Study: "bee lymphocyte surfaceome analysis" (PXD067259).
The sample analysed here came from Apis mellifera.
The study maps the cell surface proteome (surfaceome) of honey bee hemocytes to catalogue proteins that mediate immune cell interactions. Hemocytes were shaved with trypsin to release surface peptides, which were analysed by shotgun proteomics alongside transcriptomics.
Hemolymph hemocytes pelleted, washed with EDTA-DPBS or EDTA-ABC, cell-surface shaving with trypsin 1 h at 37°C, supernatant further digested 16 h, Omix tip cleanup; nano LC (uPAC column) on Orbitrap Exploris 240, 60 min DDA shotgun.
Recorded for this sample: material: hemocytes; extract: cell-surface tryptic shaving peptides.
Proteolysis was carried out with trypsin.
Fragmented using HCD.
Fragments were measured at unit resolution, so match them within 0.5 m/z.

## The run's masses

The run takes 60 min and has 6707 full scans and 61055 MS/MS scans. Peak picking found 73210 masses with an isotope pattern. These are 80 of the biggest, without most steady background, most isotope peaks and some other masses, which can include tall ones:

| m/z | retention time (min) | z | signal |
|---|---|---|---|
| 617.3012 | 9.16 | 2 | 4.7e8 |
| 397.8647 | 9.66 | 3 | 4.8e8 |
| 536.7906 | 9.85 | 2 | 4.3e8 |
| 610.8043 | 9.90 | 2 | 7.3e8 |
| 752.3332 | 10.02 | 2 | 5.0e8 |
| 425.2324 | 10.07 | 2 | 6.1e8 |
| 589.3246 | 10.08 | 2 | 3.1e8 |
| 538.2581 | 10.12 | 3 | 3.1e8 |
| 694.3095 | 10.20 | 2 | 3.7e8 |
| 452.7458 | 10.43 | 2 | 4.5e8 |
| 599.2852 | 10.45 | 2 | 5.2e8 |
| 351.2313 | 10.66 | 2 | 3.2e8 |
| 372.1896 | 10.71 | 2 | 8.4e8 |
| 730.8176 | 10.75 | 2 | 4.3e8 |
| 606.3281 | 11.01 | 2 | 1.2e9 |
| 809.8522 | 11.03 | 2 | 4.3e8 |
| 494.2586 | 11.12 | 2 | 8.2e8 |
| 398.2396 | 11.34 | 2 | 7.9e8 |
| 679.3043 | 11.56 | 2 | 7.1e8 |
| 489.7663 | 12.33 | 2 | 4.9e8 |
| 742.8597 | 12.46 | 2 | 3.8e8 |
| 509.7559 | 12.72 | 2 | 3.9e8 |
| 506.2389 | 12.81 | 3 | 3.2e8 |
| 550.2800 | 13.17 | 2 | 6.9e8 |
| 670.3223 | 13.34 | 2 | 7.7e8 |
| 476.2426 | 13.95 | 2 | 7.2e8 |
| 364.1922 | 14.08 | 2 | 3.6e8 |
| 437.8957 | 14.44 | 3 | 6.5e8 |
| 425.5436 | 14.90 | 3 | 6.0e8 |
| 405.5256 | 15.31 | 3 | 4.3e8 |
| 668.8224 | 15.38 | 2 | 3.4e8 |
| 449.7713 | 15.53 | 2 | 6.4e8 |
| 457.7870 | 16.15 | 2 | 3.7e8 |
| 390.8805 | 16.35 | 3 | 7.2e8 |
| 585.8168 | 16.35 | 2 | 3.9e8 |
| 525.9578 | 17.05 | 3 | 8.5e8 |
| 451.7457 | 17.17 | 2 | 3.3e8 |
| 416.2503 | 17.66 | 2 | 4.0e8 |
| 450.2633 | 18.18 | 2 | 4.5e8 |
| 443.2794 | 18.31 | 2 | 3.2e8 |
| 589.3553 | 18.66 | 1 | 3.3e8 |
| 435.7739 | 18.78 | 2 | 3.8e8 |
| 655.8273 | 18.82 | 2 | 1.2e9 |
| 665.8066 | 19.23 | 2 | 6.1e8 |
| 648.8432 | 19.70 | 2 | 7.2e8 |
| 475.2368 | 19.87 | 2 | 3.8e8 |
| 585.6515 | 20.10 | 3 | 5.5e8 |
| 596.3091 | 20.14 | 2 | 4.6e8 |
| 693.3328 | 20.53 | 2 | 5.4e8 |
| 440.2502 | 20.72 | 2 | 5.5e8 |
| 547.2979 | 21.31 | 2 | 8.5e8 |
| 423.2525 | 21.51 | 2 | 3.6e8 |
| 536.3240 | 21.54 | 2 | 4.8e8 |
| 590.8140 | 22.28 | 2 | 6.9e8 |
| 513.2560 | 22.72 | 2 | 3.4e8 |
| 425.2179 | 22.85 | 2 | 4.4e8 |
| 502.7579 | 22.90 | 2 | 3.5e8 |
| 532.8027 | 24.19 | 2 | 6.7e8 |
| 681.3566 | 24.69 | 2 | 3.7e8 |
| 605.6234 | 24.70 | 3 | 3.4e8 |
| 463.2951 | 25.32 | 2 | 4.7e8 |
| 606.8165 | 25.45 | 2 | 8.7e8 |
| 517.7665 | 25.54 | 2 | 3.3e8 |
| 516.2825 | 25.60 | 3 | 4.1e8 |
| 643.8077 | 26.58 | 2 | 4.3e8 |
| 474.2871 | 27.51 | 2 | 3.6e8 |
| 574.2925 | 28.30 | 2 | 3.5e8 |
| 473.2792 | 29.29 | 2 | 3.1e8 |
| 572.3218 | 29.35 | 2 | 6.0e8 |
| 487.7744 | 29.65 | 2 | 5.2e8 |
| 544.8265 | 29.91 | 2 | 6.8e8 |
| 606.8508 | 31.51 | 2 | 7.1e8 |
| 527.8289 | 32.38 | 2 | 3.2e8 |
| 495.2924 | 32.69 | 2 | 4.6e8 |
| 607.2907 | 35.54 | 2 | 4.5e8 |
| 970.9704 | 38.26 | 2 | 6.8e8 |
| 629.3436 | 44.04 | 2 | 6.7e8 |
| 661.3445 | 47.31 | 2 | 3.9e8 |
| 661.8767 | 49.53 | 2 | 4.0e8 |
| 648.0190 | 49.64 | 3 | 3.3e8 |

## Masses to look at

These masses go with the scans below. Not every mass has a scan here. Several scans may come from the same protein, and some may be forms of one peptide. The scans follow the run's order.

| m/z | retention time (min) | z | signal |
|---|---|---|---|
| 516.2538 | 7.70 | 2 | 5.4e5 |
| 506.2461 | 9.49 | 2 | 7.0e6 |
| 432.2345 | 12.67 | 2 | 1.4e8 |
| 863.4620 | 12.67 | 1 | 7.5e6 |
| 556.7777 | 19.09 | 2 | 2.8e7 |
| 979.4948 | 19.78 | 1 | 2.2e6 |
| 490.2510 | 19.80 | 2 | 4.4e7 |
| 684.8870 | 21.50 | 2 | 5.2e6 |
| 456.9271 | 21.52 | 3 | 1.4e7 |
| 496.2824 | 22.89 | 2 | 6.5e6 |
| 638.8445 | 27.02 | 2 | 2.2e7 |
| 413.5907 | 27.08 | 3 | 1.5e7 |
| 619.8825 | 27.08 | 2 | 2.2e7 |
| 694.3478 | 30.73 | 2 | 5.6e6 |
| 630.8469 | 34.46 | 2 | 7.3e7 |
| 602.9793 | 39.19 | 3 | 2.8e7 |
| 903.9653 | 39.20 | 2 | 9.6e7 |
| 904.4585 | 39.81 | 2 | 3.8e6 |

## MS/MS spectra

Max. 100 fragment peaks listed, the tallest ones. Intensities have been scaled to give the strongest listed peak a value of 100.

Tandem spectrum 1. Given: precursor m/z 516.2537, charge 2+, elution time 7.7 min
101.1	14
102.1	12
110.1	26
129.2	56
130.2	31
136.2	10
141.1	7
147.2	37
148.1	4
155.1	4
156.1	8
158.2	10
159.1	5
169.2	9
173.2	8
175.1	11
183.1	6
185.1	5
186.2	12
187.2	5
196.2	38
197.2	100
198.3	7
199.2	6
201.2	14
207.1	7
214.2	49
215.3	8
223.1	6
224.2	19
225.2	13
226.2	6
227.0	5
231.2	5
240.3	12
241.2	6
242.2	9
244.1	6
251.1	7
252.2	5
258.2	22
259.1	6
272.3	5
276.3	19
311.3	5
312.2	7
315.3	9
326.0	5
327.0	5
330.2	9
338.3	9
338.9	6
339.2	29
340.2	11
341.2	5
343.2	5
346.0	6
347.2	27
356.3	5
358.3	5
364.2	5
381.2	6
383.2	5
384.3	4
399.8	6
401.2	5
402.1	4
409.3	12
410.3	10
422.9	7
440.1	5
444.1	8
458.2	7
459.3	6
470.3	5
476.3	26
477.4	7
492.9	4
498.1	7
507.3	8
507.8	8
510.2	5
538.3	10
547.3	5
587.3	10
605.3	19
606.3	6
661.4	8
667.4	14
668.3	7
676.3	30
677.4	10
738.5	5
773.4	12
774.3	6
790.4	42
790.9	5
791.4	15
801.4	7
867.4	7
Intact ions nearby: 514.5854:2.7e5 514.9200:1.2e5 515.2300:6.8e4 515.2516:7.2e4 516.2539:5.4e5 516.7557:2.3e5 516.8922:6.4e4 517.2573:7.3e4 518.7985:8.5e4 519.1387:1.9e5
Ions assigned: y1 +K 147.2, y2 +E 276.3, y3 +A 347.2, y4 +E 476.3, y5 +E 605.3, y6 +A 676.3, y7 +N 790.4, b2 +QI 242.2, b3 +N 356.3, y1-H2O 129.2, y2-H2O 258.2, y4-H2O 458.2, y5-H2O 587.3, y7-NH3 773.4, b2-H2O 224.2, b3-H2O 338.3, b3-NH3 339.2, b4-H2O 409.3, b5-H2O 538.3, b6-H2O 667.4, b7-H2O 738.5, b8-H2O 867.4, a1 101.1, a2 214.2, y4 13C 477.4, y5 13C 606.3, y6 13C 677.4, y7-NH3 13C 774.3
Ranking: {"QINAEEAEK": "very strong"}

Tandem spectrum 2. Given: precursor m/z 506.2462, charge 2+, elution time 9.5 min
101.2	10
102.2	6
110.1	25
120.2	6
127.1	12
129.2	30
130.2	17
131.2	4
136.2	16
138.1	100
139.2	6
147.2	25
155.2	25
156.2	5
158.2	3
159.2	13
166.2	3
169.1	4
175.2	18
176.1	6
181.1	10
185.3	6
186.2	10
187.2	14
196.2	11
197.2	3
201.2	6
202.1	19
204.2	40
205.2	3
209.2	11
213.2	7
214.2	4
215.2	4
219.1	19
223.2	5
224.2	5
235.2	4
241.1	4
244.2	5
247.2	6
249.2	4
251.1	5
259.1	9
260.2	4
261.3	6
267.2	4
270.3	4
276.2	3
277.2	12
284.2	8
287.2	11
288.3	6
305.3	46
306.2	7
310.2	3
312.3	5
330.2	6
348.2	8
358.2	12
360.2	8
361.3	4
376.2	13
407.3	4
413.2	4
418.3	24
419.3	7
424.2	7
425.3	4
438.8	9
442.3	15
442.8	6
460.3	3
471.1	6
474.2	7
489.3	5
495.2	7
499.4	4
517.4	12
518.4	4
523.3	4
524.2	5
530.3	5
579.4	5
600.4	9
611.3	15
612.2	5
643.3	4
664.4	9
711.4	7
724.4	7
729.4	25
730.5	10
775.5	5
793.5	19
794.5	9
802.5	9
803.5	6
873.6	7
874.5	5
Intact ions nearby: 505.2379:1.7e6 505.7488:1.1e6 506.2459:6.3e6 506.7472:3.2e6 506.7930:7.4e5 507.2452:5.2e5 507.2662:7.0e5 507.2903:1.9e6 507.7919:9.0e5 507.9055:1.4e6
Ions assigned: y1 +K 147.2, y2 +G 204.2, y3 +T 305.3, y4 +L 418.3, y5 +V 517.4, y6 +M[Oxidation] 664.4, y7 +E 793.5, b2 +AM[Oxidation] 219.1, b3 +E 348.2, b4 +M[Oxidation] 495.2, y1-H2O 129.2, y2-H2O 186.2, y2-NH3 187.2, y3-H2O 287.2, y5-H2O 499.4, y7-H2O 775.5, b2-H2O 201.2, b3-H2O 330.2, y4 13C 419.3, y5 13C 518.4, y7 13C 794.5
Ranking: {"AM[Oxidation]EM[Oxidation]VLTGK": "very strong"}

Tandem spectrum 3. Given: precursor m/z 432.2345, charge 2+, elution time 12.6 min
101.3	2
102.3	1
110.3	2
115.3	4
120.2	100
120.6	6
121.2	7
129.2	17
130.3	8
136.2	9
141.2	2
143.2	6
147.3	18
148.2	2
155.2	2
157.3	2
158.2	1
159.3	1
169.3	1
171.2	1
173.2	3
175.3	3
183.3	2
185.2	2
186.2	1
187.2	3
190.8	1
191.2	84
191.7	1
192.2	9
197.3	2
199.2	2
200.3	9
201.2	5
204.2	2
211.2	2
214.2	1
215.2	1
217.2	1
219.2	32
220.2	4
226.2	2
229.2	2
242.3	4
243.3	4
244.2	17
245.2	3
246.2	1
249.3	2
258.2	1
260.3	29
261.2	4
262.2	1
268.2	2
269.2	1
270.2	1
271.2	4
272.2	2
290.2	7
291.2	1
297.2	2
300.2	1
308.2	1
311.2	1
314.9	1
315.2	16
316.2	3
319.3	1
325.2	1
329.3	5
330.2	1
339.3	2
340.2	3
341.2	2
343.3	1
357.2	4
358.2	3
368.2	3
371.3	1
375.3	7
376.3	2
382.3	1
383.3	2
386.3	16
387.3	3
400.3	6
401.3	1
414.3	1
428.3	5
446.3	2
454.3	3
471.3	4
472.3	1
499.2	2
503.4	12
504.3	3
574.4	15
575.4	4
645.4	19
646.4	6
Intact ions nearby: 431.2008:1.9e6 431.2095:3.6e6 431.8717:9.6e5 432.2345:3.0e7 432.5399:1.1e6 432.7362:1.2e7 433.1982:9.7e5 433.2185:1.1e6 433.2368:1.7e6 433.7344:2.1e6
Ions assigned: y1 +K 147.3, y2 +I 260.3, y3 +D 375.3, y4 +A 446.3, y5 +G 503.4, y6 +A 574.4, y7 +A 645.4, b2 +AF 219.2, b3 +A 290.2, y1-H2O 129.2, y3-H2O 357.2, y4-H2O 428.3, b5-H2O 400.3, b6-H2O 471.3, a2 191.2, imm. F 120.2, y3 13C 376.3, b5-H2O 13C 401.3, b6-H2O 13C 472.3, y5 13C 504.3, y6 13C 575.4, y7 13C 646.4
Ranking: {"AFAAGADIK": "very strong"}

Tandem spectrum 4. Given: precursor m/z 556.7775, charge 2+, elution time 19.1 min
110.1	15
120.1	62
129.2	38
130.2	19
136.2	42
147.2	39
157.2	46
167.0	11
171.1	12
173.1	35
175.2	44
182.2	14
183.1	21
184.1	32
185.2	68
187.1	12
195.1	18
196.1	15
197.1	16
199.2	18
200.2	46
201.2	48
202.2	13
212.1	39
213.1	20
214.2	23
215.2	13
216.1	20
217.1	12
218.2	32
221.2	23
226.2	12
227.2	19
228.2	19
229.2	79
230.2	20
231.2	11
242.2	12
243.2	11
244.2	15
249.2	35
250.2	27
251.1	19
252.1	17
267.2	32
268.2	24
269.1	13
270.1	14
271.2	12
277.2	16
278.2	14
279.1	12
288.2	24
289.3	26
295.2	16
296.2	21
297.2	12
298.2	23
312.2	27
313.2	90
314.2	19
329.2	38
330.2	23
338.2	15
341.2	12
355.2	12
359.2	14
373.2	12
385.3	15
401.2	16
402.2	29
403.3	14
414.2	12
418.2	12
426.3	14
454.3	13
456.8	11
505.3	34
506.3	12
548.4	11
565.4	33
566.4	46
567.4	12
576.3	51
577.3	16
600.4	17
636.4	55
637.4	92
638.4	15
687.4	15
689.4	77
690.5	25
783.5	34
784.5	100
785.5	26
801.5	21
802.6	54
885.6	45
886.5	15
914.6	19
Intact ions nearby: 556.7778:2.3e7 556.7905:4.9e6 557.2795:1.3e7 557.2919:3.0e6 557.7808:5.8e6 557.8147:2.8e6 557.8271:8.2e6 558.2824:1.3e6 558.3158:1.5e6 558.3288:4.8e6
Ions assigned: y1 +R 175.2, y2 +I 288.2, y3 +N 402.2, y4 +Y 565.4, y5 +A 636.4, y6 +F 783.5, b2 +NN 229.2, y1-H2O 157.2, y3-NH3 385.3, b2-NH3 212.1, b3-H2O 312.2, b3-NH3 313.2, a2 201.2, imm. F 120.1, imm. Y 136.2
Ranking: {"NNTFAYNIR": "very strong"}

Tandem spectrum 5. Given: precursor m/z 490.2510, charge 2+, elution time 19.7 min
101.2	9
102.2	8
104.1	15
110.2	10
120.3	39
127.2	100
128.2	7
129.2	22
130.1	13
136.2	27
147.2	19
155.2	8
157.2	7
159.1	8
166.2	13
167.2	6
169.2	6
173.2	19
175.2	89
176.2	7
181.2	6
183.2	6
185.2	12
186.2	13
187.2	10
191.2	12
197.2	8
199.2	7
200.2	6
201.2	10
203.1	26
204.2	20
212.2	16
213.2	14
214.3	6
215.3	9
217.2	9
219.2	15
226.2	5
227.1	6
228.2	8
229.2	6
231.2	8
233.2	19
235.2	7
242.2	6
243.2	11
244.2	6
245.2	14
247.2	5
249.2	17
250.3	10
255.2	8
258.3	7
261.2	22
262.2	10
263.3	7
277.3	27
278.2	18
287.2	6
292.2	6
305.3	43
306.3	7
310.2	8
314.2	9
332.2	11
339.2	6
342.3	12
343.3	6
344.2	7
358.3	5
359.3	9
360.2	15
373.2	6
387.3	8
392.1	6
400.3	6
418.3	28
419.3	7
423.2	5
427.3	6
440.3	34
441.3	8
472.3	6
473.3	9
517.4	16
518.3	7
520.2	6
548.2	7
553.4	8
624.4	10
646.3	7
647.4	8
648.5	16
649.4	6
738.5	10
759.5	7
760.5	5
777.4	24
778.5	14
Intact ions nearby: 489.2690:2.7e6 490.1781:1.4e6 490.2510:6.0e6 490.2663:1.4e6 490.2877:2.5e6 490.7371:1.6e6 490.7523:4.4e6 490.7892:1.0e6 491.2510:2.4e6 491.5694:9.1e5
Against scan 2, the neutral mass is about 31.99 Da lighter. Shared peaks include scan 2's y1, y2, y3, y4 and y5.
Ions assigned: y1 +K 147.2, y2 +G 204.2, y3 +T 305.3, y4 +L 418.3, y5 +V 517.4, y6 +M 648.5, y7 +E 777.4, b2 +AM 203.1, b3 +E 332.2, y1-H2O 129.2, y2-H2O 186.2, y3-H2O 287.2, y4-H2O 400.3, b2-H2O 185.2, b3-H2O 314.2, a2 175.2, imm. M 104.1, y4 13C 419.3, y6 13C 649.4, y7 13C 778.5
Ranking: {"AMEMVLTGK": "very strong"}

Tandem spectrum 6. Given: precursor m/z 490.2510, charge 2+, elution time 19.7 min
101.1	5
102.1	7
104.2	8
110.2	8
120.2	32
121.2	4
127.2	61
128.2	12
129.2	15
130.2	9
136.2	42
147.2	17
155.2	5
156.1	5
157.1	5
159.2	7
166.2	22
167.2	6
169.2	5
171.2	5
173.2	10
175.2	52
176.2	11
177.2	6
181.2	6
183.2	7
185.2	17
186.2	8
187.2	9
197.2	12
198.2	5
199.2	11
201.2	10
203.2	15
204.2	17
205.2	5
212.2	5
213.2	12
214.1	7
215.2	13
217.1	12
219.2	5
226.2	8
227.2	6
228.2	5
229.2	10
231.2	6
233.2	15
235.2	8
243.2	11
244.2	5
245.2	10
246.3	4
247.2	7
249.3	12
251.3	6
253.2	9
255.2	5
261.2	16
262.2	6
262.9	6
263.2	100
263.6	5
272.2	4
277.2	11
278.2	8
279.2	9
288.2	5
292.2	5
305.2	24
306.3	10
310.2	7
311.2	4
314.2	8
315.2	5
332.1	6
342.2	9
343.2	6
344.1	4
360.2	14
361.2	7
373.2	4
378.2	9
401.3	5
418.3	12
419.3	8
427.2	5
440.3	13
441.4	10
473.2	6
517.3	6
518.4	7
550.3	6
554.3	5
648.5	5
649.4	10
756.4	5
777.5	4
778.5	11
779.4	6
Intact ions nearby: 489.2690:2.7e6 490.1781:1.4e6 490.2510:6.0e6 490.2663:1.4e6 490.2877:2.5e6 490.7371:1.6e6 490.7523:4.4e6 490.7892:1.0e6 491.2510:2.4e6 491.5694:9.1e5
The same precursor as scan 5 and at about the same time. Recurring here: scan 5's b3, y1, y2, y3, y4, y5, y6 and y7.
Ions assigned: y1 +K 147.2, y2 +G 204.2, y3 +T 305.2, y4 +L 418.3, y5 +V 517.3, y6 +M 648.5, y7 +E 777.5, b2 +AM 203.2, b3 +E 332.1, y3-NH3 288.2, y4-NH3 401.3, b3-H2O 314.2, a2 175.2, imm. M 104.2
Ranking: {"AMEMVLTGK": "very strong"}

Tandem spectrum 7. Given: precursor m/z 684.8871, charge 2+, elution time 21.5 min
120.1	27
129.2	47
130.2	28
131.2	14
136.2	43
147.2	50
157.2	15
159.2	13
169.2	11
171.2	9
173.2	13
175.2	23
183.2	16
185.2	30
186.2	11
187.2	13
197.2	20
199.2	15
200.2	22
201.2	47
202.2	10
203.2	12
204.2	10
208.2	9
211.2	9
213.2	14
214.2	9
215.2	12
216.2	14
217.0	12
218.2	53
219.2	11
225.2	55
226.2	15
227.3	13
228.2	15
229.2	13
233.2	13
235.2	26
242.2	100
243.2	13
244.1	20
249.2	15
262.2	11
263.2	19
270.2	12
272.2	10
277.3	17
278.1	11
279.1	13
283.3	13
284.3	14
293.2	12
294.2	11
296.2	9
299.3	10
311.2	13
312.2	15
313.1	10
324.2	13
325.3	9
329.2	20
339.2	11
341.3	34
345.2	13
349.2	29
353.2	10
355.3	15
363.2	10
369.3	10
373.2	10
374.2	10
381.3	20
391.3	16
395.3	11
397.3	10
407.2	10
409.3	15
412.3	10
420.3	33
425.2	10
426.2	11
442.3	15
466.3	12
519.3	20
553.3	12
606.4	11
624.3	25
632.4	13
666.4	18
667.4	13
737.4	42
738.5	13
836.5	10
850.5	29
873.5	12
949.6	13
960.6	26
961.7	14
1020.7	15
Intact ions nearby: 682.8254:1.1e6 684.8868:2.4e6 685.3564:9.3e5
Ions assigned: y1 +K 147.2, y2 +A 218.2, y3 +M 349.2, y4 +A 420.3, y5 +V 519.3, y6 +I 632.4, y8 +QL 873.5, y9 +S 960.6, b2 +IA 185.2, b3 +S 272.2, b4 +H 409.3, b6 +SQ 624.3, b7 +L 737.4, b8 +I 850.5, b9 +V 949.6, b10 +A 1020.7, y1-H2O 129.2, b4-H2O 391.3, b6-H2O 606.4, a2 157.2, a3 244.1, b7 13C 738.5, y9 13C 961.7
Ranking: {"IASHSQLIVAMAK": "very strong"}

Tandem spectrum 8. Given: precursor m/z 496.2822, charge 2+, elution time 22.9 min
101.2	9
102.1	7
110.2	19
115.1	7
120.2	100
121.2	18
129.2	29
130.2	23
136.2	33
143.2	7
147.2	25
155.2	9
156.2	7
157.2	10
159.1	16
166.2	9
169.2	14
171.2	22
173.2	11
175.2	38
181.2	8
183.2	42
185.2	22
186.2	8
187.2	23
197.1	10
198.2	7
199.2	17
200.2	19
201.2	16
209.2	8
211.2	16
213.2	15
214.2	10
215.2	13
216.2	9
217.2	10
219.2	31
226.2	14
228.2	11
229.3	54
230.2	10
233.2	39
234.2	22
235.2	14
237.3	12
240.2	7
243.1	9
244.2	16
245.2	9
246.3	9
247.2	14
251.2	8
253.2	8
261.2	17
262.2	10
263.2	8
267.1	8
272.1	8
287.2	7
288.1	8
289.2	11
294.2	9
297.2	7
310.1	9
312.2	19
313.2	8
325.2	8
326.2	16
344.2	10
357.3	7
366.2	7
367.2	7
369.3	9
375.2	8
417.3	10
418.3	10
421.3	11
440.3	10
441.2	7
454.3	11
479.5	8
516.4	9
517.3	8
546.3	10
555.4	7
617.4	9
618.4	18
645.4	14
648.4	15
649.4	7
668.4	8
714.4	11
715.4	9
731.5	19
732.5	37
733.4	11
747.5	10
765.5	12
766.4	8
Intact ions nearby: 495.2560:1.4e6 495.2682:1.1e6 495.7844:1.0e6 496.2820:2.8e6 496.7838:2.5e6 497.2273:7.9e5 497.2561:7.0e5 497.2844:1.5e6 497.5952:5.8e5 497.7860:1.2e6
Against scan 3, this peptide measures about 128.10 Da heavier. Shared peaks include scan 3's y1, y3 and y7. Moved by the same mass: scan 3's b3 to 418.3 (b4 here).
Ions assigned: y1 +K 147.2, y3 +DI 375.2, y7 645.4, b2 +KA 200.2, b4 +FA 418.3, b6 +AG 546.3, b7 +A 617.4, b8 +D 732.5, y1-H2O 129.2, y3-H2O 357.3, b2-NH3 183.2, b8-H2O 714.4, a1 101.2, imm. F 120.2, b8 13C 733.4
Ranking: {"KAFAAGADIK": "very strong"}

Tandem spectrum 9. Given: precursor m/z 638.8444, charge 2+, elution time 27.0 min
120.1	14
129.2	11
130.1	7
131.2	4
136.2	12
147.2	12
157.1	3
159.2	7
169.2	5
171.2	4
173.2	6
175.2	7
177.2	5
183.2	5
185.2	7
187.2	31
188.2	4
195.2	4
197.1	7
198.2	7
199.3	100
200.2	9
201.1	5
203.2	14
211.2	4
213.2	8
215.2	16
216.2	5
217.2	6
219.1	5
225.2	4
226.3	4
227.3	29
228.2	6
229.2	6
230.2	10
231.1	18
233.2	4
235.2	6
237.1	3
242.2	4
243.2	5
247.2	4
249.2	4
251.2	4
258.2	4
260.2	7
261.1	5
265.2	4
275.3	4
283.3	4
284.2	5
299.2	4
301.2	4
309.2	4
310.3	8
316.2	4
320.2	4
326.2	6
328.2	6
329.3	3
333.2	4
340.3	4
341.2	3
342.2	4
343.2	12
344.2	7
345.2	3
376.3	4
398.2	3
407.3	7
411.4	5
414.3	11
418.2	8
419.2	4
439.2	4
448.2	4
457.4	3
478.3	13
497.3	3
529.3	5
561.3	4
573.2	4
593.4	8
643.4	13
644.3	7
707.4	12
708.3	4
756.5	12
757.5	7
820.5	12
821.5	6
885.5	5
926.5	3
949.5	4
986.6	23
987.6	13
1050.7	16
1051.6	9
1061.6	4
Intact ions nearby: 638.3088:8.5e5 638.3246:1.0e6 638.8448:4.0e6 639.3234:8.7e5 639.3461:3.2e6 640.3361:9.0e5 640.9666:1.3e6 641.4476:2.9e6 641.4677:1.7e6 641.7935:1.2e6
Ions assigned: y1 +K 147.2, y2 +L 260.2, y3 +M[Oxidation] 407.3, y4 +A 478.3, y5 +D 593.4, y6 +N 707.4, y7 +L 820.5, y8 +E 949.5, y9 +T 1050.7, b2 +LI 227.3, b3 +T 328.2, b4 +E 457.4, y1-H2O 129.2, y2-H2O 242.2, y2-NH3 243.2, b3-H2O 310.3, b4-H2O 439.2, a2 199.3, y6 13C 708.3, y7 13C 821.5, y9 13C 1051.6
Ranking: {"LITELNDAM[Oxidation]LK": "very strong"}

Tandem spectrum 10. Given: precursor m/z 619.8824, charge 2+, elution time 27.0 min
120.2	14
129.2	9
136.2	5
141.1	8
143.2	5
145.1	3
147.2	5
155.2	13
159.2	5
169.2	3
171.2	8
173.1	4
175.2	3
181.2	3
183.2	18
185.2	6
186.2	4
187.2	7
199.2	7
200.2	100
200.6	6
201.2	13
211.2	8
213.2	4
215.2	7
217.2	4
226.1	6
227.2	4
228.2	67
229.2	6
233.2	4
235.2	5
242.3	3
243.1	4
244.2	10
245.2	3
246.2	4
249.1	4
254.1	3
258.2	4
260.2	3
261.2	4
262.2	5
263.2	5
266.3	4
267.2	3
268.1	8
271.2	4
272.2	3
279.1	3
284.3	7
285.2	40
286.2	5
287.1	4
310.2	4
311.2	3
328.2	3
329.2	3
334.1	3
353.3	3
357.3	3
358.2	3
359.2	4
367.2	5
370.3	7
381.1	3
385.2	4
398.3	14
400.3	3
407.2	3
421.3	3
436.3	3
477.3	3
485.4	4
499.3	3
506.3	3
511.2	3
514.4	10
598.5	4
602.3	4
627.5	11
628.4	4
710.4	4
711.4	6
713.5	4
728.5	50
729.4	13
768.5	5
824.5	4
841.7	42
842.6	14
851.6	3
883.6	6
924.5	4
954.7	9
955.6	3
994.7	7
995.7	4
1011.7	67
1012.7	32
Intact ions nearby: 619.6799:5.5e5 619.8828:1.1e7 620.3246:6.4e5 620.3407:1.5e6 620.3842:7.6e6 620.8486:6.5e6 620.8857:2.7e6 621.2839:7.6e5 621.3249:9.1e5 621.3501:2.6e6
Ions assigned: y1 +K 147.2, y2 +P 244.2, y3 +R 400.3, y4 +N 514.4, y5 +L 627.5, y6 +T 728.5, y7 +I 841.7, y8 +L 954.7, y9 +G 1011.7, b2 +NI 228.2, b3 +G 285.2, b4 +L 398.3, y1-H2O 129.2, y9-NH3 994.7, b2-NH3 211.2, b3-NH3 268.1, a2 200.2, a4 370.3, y5 13C 628.4, y6 13C 729.4, y7 13C 842.6, y8 13C 955.6, y9 13C 1012.7
Ranking: {"NIGLITLNRPK": "very strong"}

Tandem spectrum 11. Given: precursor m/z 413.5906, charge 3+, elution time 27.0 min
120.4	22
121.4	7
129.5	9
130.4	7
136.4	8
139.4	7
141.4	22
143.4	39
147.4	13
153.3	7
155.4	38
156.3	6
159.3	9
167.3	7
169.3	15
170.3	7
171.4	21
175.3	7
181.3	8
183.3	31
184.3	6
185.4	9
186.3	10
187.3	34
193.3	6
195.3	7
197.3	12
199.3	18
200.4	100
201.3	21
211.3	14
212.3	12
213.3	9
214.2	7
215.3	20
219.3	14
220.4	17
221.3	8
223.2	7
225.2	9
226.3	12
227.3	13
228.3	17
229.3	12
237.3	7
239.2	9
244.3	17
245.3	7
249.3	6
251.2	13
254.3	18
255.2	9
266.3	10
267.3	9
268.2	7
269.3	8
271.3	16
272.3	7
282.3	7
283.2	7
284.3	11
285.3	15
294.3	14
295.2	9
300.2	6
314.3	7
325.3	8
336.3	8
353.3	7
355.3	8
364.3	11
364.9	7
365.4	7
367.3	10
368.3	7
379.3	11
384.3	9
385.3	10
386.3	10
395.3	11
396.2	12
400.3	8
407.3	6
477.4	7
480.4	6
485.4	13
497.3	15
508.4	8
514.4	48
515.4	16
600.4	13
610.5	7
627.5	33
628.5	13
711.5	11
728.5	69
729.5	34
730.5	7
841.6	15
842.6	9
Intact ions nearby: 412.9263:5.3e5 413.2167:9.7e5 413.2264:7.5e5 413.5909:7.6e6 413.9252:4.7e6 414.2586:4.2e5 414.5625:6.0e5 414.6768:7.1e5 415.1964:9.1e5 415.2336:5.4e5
Same neutral mass as scan 10, at another charge and at about the same time. Recurring here: scan 10's b2, b3, y2, y3, y4, y5, y6 and y7.
Ions assigned: y2 +PK 244.3, y3 +R 400.3, y4 +N 514.4, y5 +L 627.5, y5²⁺ 314.3, y6 +T 728.5, y6²⁺ 364.9, y7 +I 841.6, b2 +NI 228.3, b3 +G 285.3, b3²⁺ 143.4, y2-H2O 226.3, y2-NH3 227.3, y5-NH3 610.5, a2 200.4, y4 13C 515.4, y5 13C 628.5, y6 13C 729.5, y7 13C 842.6
Ranking: {"NIGLITLNRPK": "very strong"}

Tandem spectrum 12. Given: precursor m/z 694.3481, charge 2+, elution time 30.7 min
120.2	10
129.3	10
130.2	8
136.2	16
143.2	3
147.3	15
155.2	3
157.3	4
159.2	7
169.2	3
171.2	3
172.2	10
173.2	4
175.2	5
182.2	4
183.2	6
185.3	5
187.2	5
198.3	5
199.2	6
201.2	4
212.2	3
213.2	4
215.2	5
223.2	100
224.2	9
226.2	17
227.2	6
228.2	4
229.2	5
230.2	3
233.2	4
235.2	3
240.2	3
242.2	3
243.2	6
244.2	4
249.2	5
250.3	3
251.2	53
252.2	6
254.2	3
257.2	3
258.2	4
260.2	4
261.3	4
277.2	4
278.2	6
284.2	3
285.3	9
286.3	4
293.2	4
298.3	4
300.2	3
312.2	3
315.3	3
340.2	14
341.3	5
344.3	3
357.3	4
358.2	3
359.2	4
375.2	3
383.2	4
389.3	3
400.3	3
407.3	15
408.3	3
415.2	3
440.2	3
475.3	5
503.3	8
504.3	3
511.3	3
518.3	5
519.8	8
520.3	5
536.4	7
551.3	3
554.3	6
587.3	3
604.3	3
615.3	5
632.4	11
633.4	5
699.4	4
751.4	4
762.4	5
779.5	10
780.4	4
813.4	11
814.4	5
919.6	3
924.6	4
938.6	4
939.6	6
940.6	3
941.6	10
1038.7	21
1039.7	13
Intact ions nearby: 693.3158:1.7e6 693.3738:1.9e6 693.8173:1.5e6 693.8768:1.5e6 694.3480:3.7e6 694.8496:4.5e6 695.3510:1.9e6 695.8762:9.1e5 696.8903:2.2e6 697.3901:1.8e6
Ions assigned: y1 +K 147.3, y2 +I 260.2, y3 +F 407.3, y4 +E 536.4, y5 +Y 699.4, y6 +N 813.4, y7 +Q 941.6, y8 +P 1038.7, b2 +SY 251.2, y1-H2O 129.3, y2-H2O 242.2, y3-H2O 389.3, y4-H2O 518.3, b2-H2O 233.2, a2 223.2, imm. F 120.2, imm. Y 136.2, y3 13C 408.3, y6 13C 814.4, y8 13C 1039.7
Ranking: {"SYVPQNYEFIK": "very strong"}

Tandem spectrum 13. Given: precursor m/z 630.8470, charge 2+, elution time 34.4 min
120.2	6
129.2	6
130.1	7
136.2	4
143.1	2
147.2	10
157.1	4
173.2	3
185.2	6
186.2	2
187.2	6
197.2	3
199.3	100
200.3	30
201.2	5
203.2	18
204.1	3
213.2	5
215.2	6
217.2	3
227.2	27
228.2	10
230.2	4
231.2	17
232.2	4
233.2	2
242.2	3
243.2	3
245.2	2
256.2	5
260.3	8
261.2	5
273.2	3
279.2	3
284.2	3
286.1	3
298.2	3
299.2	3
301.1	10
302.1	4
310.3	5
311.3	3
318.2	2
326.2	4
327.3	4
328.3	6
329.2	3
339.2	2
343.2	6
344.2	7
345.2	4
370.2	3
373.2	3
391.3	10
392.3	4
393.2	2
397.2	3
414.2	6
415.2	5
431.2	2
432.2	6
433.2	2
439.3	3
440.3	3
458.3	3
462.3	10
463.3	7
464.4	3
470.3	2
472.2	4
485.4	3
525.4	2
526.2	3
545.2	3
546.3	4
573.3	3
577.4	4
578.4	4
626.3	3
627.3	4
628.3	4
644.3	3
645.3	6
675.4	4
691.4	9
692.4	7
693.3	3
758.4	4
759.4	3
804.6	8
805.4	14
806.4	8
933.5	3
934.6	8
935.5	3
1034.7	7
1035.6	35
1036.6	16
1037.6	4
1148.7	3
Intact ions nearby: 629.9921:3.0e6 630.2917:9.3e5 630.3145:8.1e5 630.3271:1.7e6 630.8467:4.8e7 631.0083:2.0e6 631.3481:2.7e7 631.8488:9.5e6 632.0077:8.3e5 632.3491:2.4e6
Compared with scan 9, the neutral mass is about 15.99 Da lighter. The peaks in common include that scan's b2, b3, y1 and y2. Shifted by that mass: that scan's y3 to 391.3, y4 to 462.3, y5 to 577.4, y6 to 691.4, y7 to 804.6.
Ions assigned: y1 +K 147.2, y2 +L 260.3, y3 +M 391.3, y4 +A 462.3, y5 +D 577.4, y6 +N 691.4, y7 +L 804.6, y8 +E 933.5, y9 +T 1034.7, b2 +LI 227.2, b3 +T 328.3, y1-H2O 129.2, y1-NH3 130.1, y2-H2O 242.2, b3-H2O 310.3, b4-H2O 439.3, a2 199.3
Ranking: {"LITELNDAMLK": "very strong"}

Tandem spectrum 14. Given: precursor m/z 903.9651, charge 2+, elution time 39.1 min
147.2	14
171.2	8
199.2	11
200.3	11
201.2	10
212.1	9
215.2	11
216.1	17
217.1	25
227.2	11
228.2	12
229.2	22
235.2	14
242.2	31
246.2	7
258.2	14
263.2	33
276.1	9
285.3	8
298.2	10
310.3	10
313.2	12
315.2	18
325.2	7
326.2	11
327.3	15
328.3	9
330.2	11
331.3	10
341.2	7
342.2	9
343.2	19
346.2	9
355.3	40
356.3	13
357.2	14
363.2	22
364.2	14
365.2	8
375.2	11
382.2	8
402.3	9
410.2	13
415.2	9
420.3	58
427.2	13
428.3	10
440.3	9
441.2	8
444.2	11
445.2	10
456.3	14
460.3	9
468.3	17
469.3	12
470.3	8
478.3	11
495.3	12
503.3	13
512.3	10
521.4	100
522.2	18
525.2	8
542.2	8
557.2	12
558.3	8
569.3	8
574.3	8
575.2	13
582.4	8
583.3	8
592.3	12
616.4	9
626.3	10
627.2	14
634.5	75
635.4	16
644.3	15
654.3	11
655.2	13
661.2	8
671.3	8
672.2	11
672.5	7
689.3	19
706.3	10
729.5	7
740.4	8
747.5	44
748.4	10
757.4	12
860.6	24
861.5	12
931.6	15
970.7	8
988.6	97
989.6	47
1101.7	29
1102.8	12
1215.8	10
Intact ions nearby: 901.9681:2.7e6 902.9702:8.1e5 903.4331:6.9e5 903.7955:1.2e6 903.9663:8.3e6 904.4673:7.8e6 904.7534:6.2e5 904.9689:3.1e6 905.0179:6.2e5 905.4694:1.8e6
Ions assigned: y1 +K 147.2, y2 +E 276.1, y3 +S 363.2, y4 +G 420.3, y5 +T 521.4, y6 +I 634.5, y7 +I 747.5, y8 +I 860.6, y9 +A 931.6, y10 +G 988.6, y11 +I 1101.7, y12 +N 1215.8, b2 +FD 263.2, b3 +T 364.2, b4 +N 478.3, b5 +N 592.3, b6 +N 706.3, y2-H2O 258.2, y4-H2O 402.3, y5-H2O 503.3, y7-H2O 729.5, y10-H2O 970.7, b2-NH3 246.2, b4-H2O 460.3, b5-H2O 574.3, b5-NH3 575.2, b6-NH3 689.3, a2 235.2, b3-H2O or y3-NH3 346.2, y5 13C 522.2, y6 13C 635.4, y7 13C 748.4, y8 13C 861.5, y10 13C 989.6, y11 13C 1102.8
Ranking: {"FDTNNNIGAIIITGSEK": "very strong"}

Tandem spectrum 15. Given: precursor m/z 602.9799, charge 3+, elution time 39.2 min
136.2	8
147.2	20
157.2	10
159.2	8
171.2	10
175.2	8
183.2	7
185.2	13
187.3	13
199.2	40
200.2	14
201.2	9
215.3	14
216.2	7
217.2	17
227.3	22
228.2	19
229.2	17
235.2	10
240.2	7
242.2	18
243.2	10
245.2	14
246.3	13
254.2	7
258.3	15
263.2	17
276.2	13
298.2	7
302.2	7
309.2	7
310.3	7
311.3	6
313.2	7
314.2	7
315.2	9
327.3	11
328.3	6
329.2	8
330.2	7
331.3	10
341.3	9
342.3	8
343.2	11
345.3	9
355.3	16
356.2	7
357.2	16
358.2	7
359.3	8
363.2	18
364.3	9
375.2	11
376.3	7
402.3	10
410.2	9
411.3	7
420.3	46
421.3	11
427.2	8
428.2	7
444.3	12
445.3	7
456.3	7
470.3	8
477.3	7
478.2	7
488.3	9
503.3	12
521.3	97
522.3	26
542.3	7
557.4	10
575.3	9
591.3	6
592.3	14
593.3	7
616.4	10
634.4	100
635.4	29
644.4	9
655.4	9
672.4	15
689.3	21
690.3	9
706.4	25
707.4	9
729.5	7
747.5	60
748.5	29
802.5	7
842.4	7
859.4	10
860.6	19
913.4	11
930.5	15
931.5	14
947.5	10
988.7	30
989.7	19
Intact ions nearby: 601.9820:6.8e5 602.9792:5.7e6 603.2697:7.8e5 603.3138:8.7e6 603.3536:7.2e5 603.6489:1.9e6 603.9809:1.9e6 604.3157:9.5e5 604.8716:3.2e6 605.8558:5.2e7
The same neutral mass as scan 14, at another charge and at about the same time. The peaks in common include scan 14's y2, y3, y4, y5, y6, y7, y8 and y10.
Ions assigned: y1 +K 147.2, y2 +E 276.2, y3 +S 363.2, y4 +G 420.3, y5 +T 521.3, y6 +I 634.4, y7 +I 747.5, y8 +I 860.6, y10 +GA 988.7, b2 +FD 263.2, b5 +TNN 592.3, b6 +N 706.4, b9 +IGA 947.5, y2-H2O 258.3, y4-H2O 402.3, y5-H2O 503.3, y6-H2O 616.4, y7-H2O 729.5, b2-H2O 245.2, b5-NH3 575.3, b6-NH3 689.3, b7-NH3 802.5, a2 235.2, y4 13C 421.3, y5 13C 522.3, b5 13C 593.3, y6 13C 635.4, b6-NH3 13C 690.3, b6 13C 707.4, y7 13C 748.5, y10 13C 989.7
Ranking: {"FDTNNNIGAIIITGSEK": "very strong"}

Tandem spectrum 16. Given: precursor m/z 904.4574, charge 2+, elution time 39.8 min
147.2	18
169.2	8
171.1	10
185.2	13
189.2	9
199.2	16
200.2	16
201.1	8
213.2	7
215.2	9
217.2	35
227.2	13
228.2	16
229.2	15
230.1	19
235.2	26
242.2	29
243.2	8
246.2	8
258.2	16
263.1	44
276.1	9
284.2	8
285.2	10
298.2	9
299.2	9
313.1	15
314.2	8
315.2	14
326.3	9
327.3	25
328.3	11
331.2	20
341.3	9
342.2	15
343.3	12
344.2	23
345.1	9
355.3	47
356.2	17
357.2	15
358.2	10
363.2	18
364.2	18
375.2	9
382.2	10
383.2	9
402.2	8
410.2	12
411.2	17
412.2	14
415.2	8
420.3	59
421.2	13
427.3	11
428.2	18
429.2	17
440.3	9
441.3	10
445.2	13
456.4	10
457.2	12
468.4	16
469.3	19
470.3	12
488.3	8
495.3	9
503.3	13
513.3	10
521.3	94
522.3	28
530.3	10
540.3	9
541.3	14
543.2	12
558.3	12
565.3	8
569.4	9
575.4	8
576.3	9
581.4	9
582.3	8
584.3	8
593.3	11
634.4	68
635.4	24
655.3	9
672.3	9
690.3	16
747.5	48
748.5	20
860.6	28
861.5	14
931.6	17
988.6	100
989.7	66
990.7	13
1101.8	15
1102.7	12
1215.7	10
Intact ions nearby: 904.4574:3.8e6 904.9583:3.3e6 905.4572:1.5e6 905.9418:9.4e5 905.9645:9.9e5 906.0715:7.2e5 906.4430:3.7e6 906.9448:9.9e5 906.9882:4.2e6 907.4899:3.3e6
Against scan 15, this peptide measures about 0.98 Da heavier. The peaks in common include that scan's y2, y3, y4, y5, y6, y7, y8 and y10.
Ions assigned: y1 +K 147.2, y2 +E 276.1, y3 +S 363.2, y4 +G 420.3, y5 +T 521.3, y6 +I 634.4, y7 +I 747.5, y8 +I 860.6, y9 +A 931.6, y10 +G 988.6, y11 +I 1101.8, y12 +N 1215.7, b2 +FD 263.1, b3 +T 364.2, b5 +N[Deamidated]N 593.3, y2-H2O 258.2, y4-H2O 402.2, y5-H2O 503.3, b2-NH3 246.2, b5-NH3 576.3, b6-NH3 690.3, a2 235.2, a5 565.3, y4 13C 421.2, y5 13C 522.3, y6 13C 635.4, y7 13C 748.5, y8 13C 861.5, y10 13C 989.7, y11 13C 1102.7
Ranking: {"FDTN[Deamidated]NNIGAIIITGSEK": "weak", "FDTNN[Deamidated]NIGAIIITGSEK": "weak"}
The fragments leave the site open.

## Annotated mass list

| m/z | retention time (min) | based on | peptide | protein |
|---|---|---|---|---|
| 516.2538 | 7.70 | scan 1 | QINAEEAEK | Probable enoyl-CoA hydratase, mitochondrial (A0A7M7G0I9) |
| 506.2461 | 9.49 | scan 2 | AM[Oxidation]EM[Oxidation]VLTGK | Probable enoyl-CoA hydratase, mitochondrial (A0A7M7G0I9) |
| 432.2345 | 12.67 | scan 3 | AFAAGADIK | Probable enoyl-CoA hydratase, mitochondrial (A0A7M7G0I9) |
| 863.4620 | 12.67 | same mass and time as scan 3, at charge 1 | AFAAGADIK | Probable enoyl-CoA hydratase, mitochondrial (A0A7M7G0I9) |
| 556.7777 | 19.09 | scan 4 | NNTFAYNIR | Probable enoyl-CoA hydratase, mitochondrial (A0A7M7G0I9) |
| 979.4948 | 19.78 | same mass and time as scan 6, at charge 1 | AMEMVLTGK | Probable enoyl-CoA hydratase, mitochondrial (A0A7M7G0I9) |
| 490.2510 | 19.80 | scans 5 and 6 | AMEMVLTGK | Probable enoyl-CoA hydratase, mitochondrial (A0A7M7G0I9) |
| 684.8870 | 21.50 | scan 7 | IASHSQLIVAMAK | Probable enoyl-CoA hydratase, mitochondrial (A0A7M7G0I9) |
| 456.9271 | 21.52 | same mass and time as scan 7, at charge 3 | IASHSQLIVAMAK | Probable enoyl-CoA hydratase, mitochondrial (A0A7M7G0I9) |
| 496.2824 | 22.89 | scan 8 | KAFAAGADIK | Probable enoyl-CoA hydratase, mitochondrial (A0A7M7G0I9) |
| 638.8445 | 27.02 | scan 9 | LITELNDAM[Oxidation]LK | Probable enoyl-CoA hydratase, mitochondrial (A0A7M7G0I9) |
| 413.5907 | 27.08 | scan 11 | NIGLITLNRPK | Probable enoyl-CoA hydratase, mitochondrial (A0A7M7G0I9) |
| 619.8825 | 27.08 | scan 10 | NIGLITLNRPK | Probable enoyl-CoA hydratase, mitochondrial (A0A7M7G0I9) |
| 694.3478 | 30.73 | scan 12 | SYVPQNYEFIK | Probable enoyl-CoA hydratase, mitochondrial (A0A7M7G0I9) |
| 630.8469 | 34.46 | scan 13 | LITELNDAMLK | Probable enoyl-CoA hydratase, mitochondrial (A0A7M7G0I9) |
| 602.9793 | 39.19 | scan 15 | FDTNNNIGAIIITGSEK | Probable enoyl-CoA hydratase, mitochondrial (A0A7M7G0I9) |
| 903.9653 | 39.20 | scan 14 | FDTNNNIGAIIITGSEK | Probable enoyl-CoA hydratase, mitochondrial (A0A7M7G0I9) |
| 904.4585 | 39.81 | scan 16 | FDTN[Deamidated]NNIGAIIITGSEK (site uncertain) | Probable enoyl-CoA hydratase, mitochondrial (A0A7M7G0I9) |

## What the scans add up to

- Scans 1, 2, 3, 4, 5, 6, 7, 8, 9, 10, 11, 12, 13, 14, 15 and 16: 10 peptides of Probable enoyl-CoA hydratase, mitochondrial (409150, A0A7M7G0I9). These scans cover residues 33-43, 52-62, 71-107, 111-119, 193-210 and 234-246 of its 295 residues.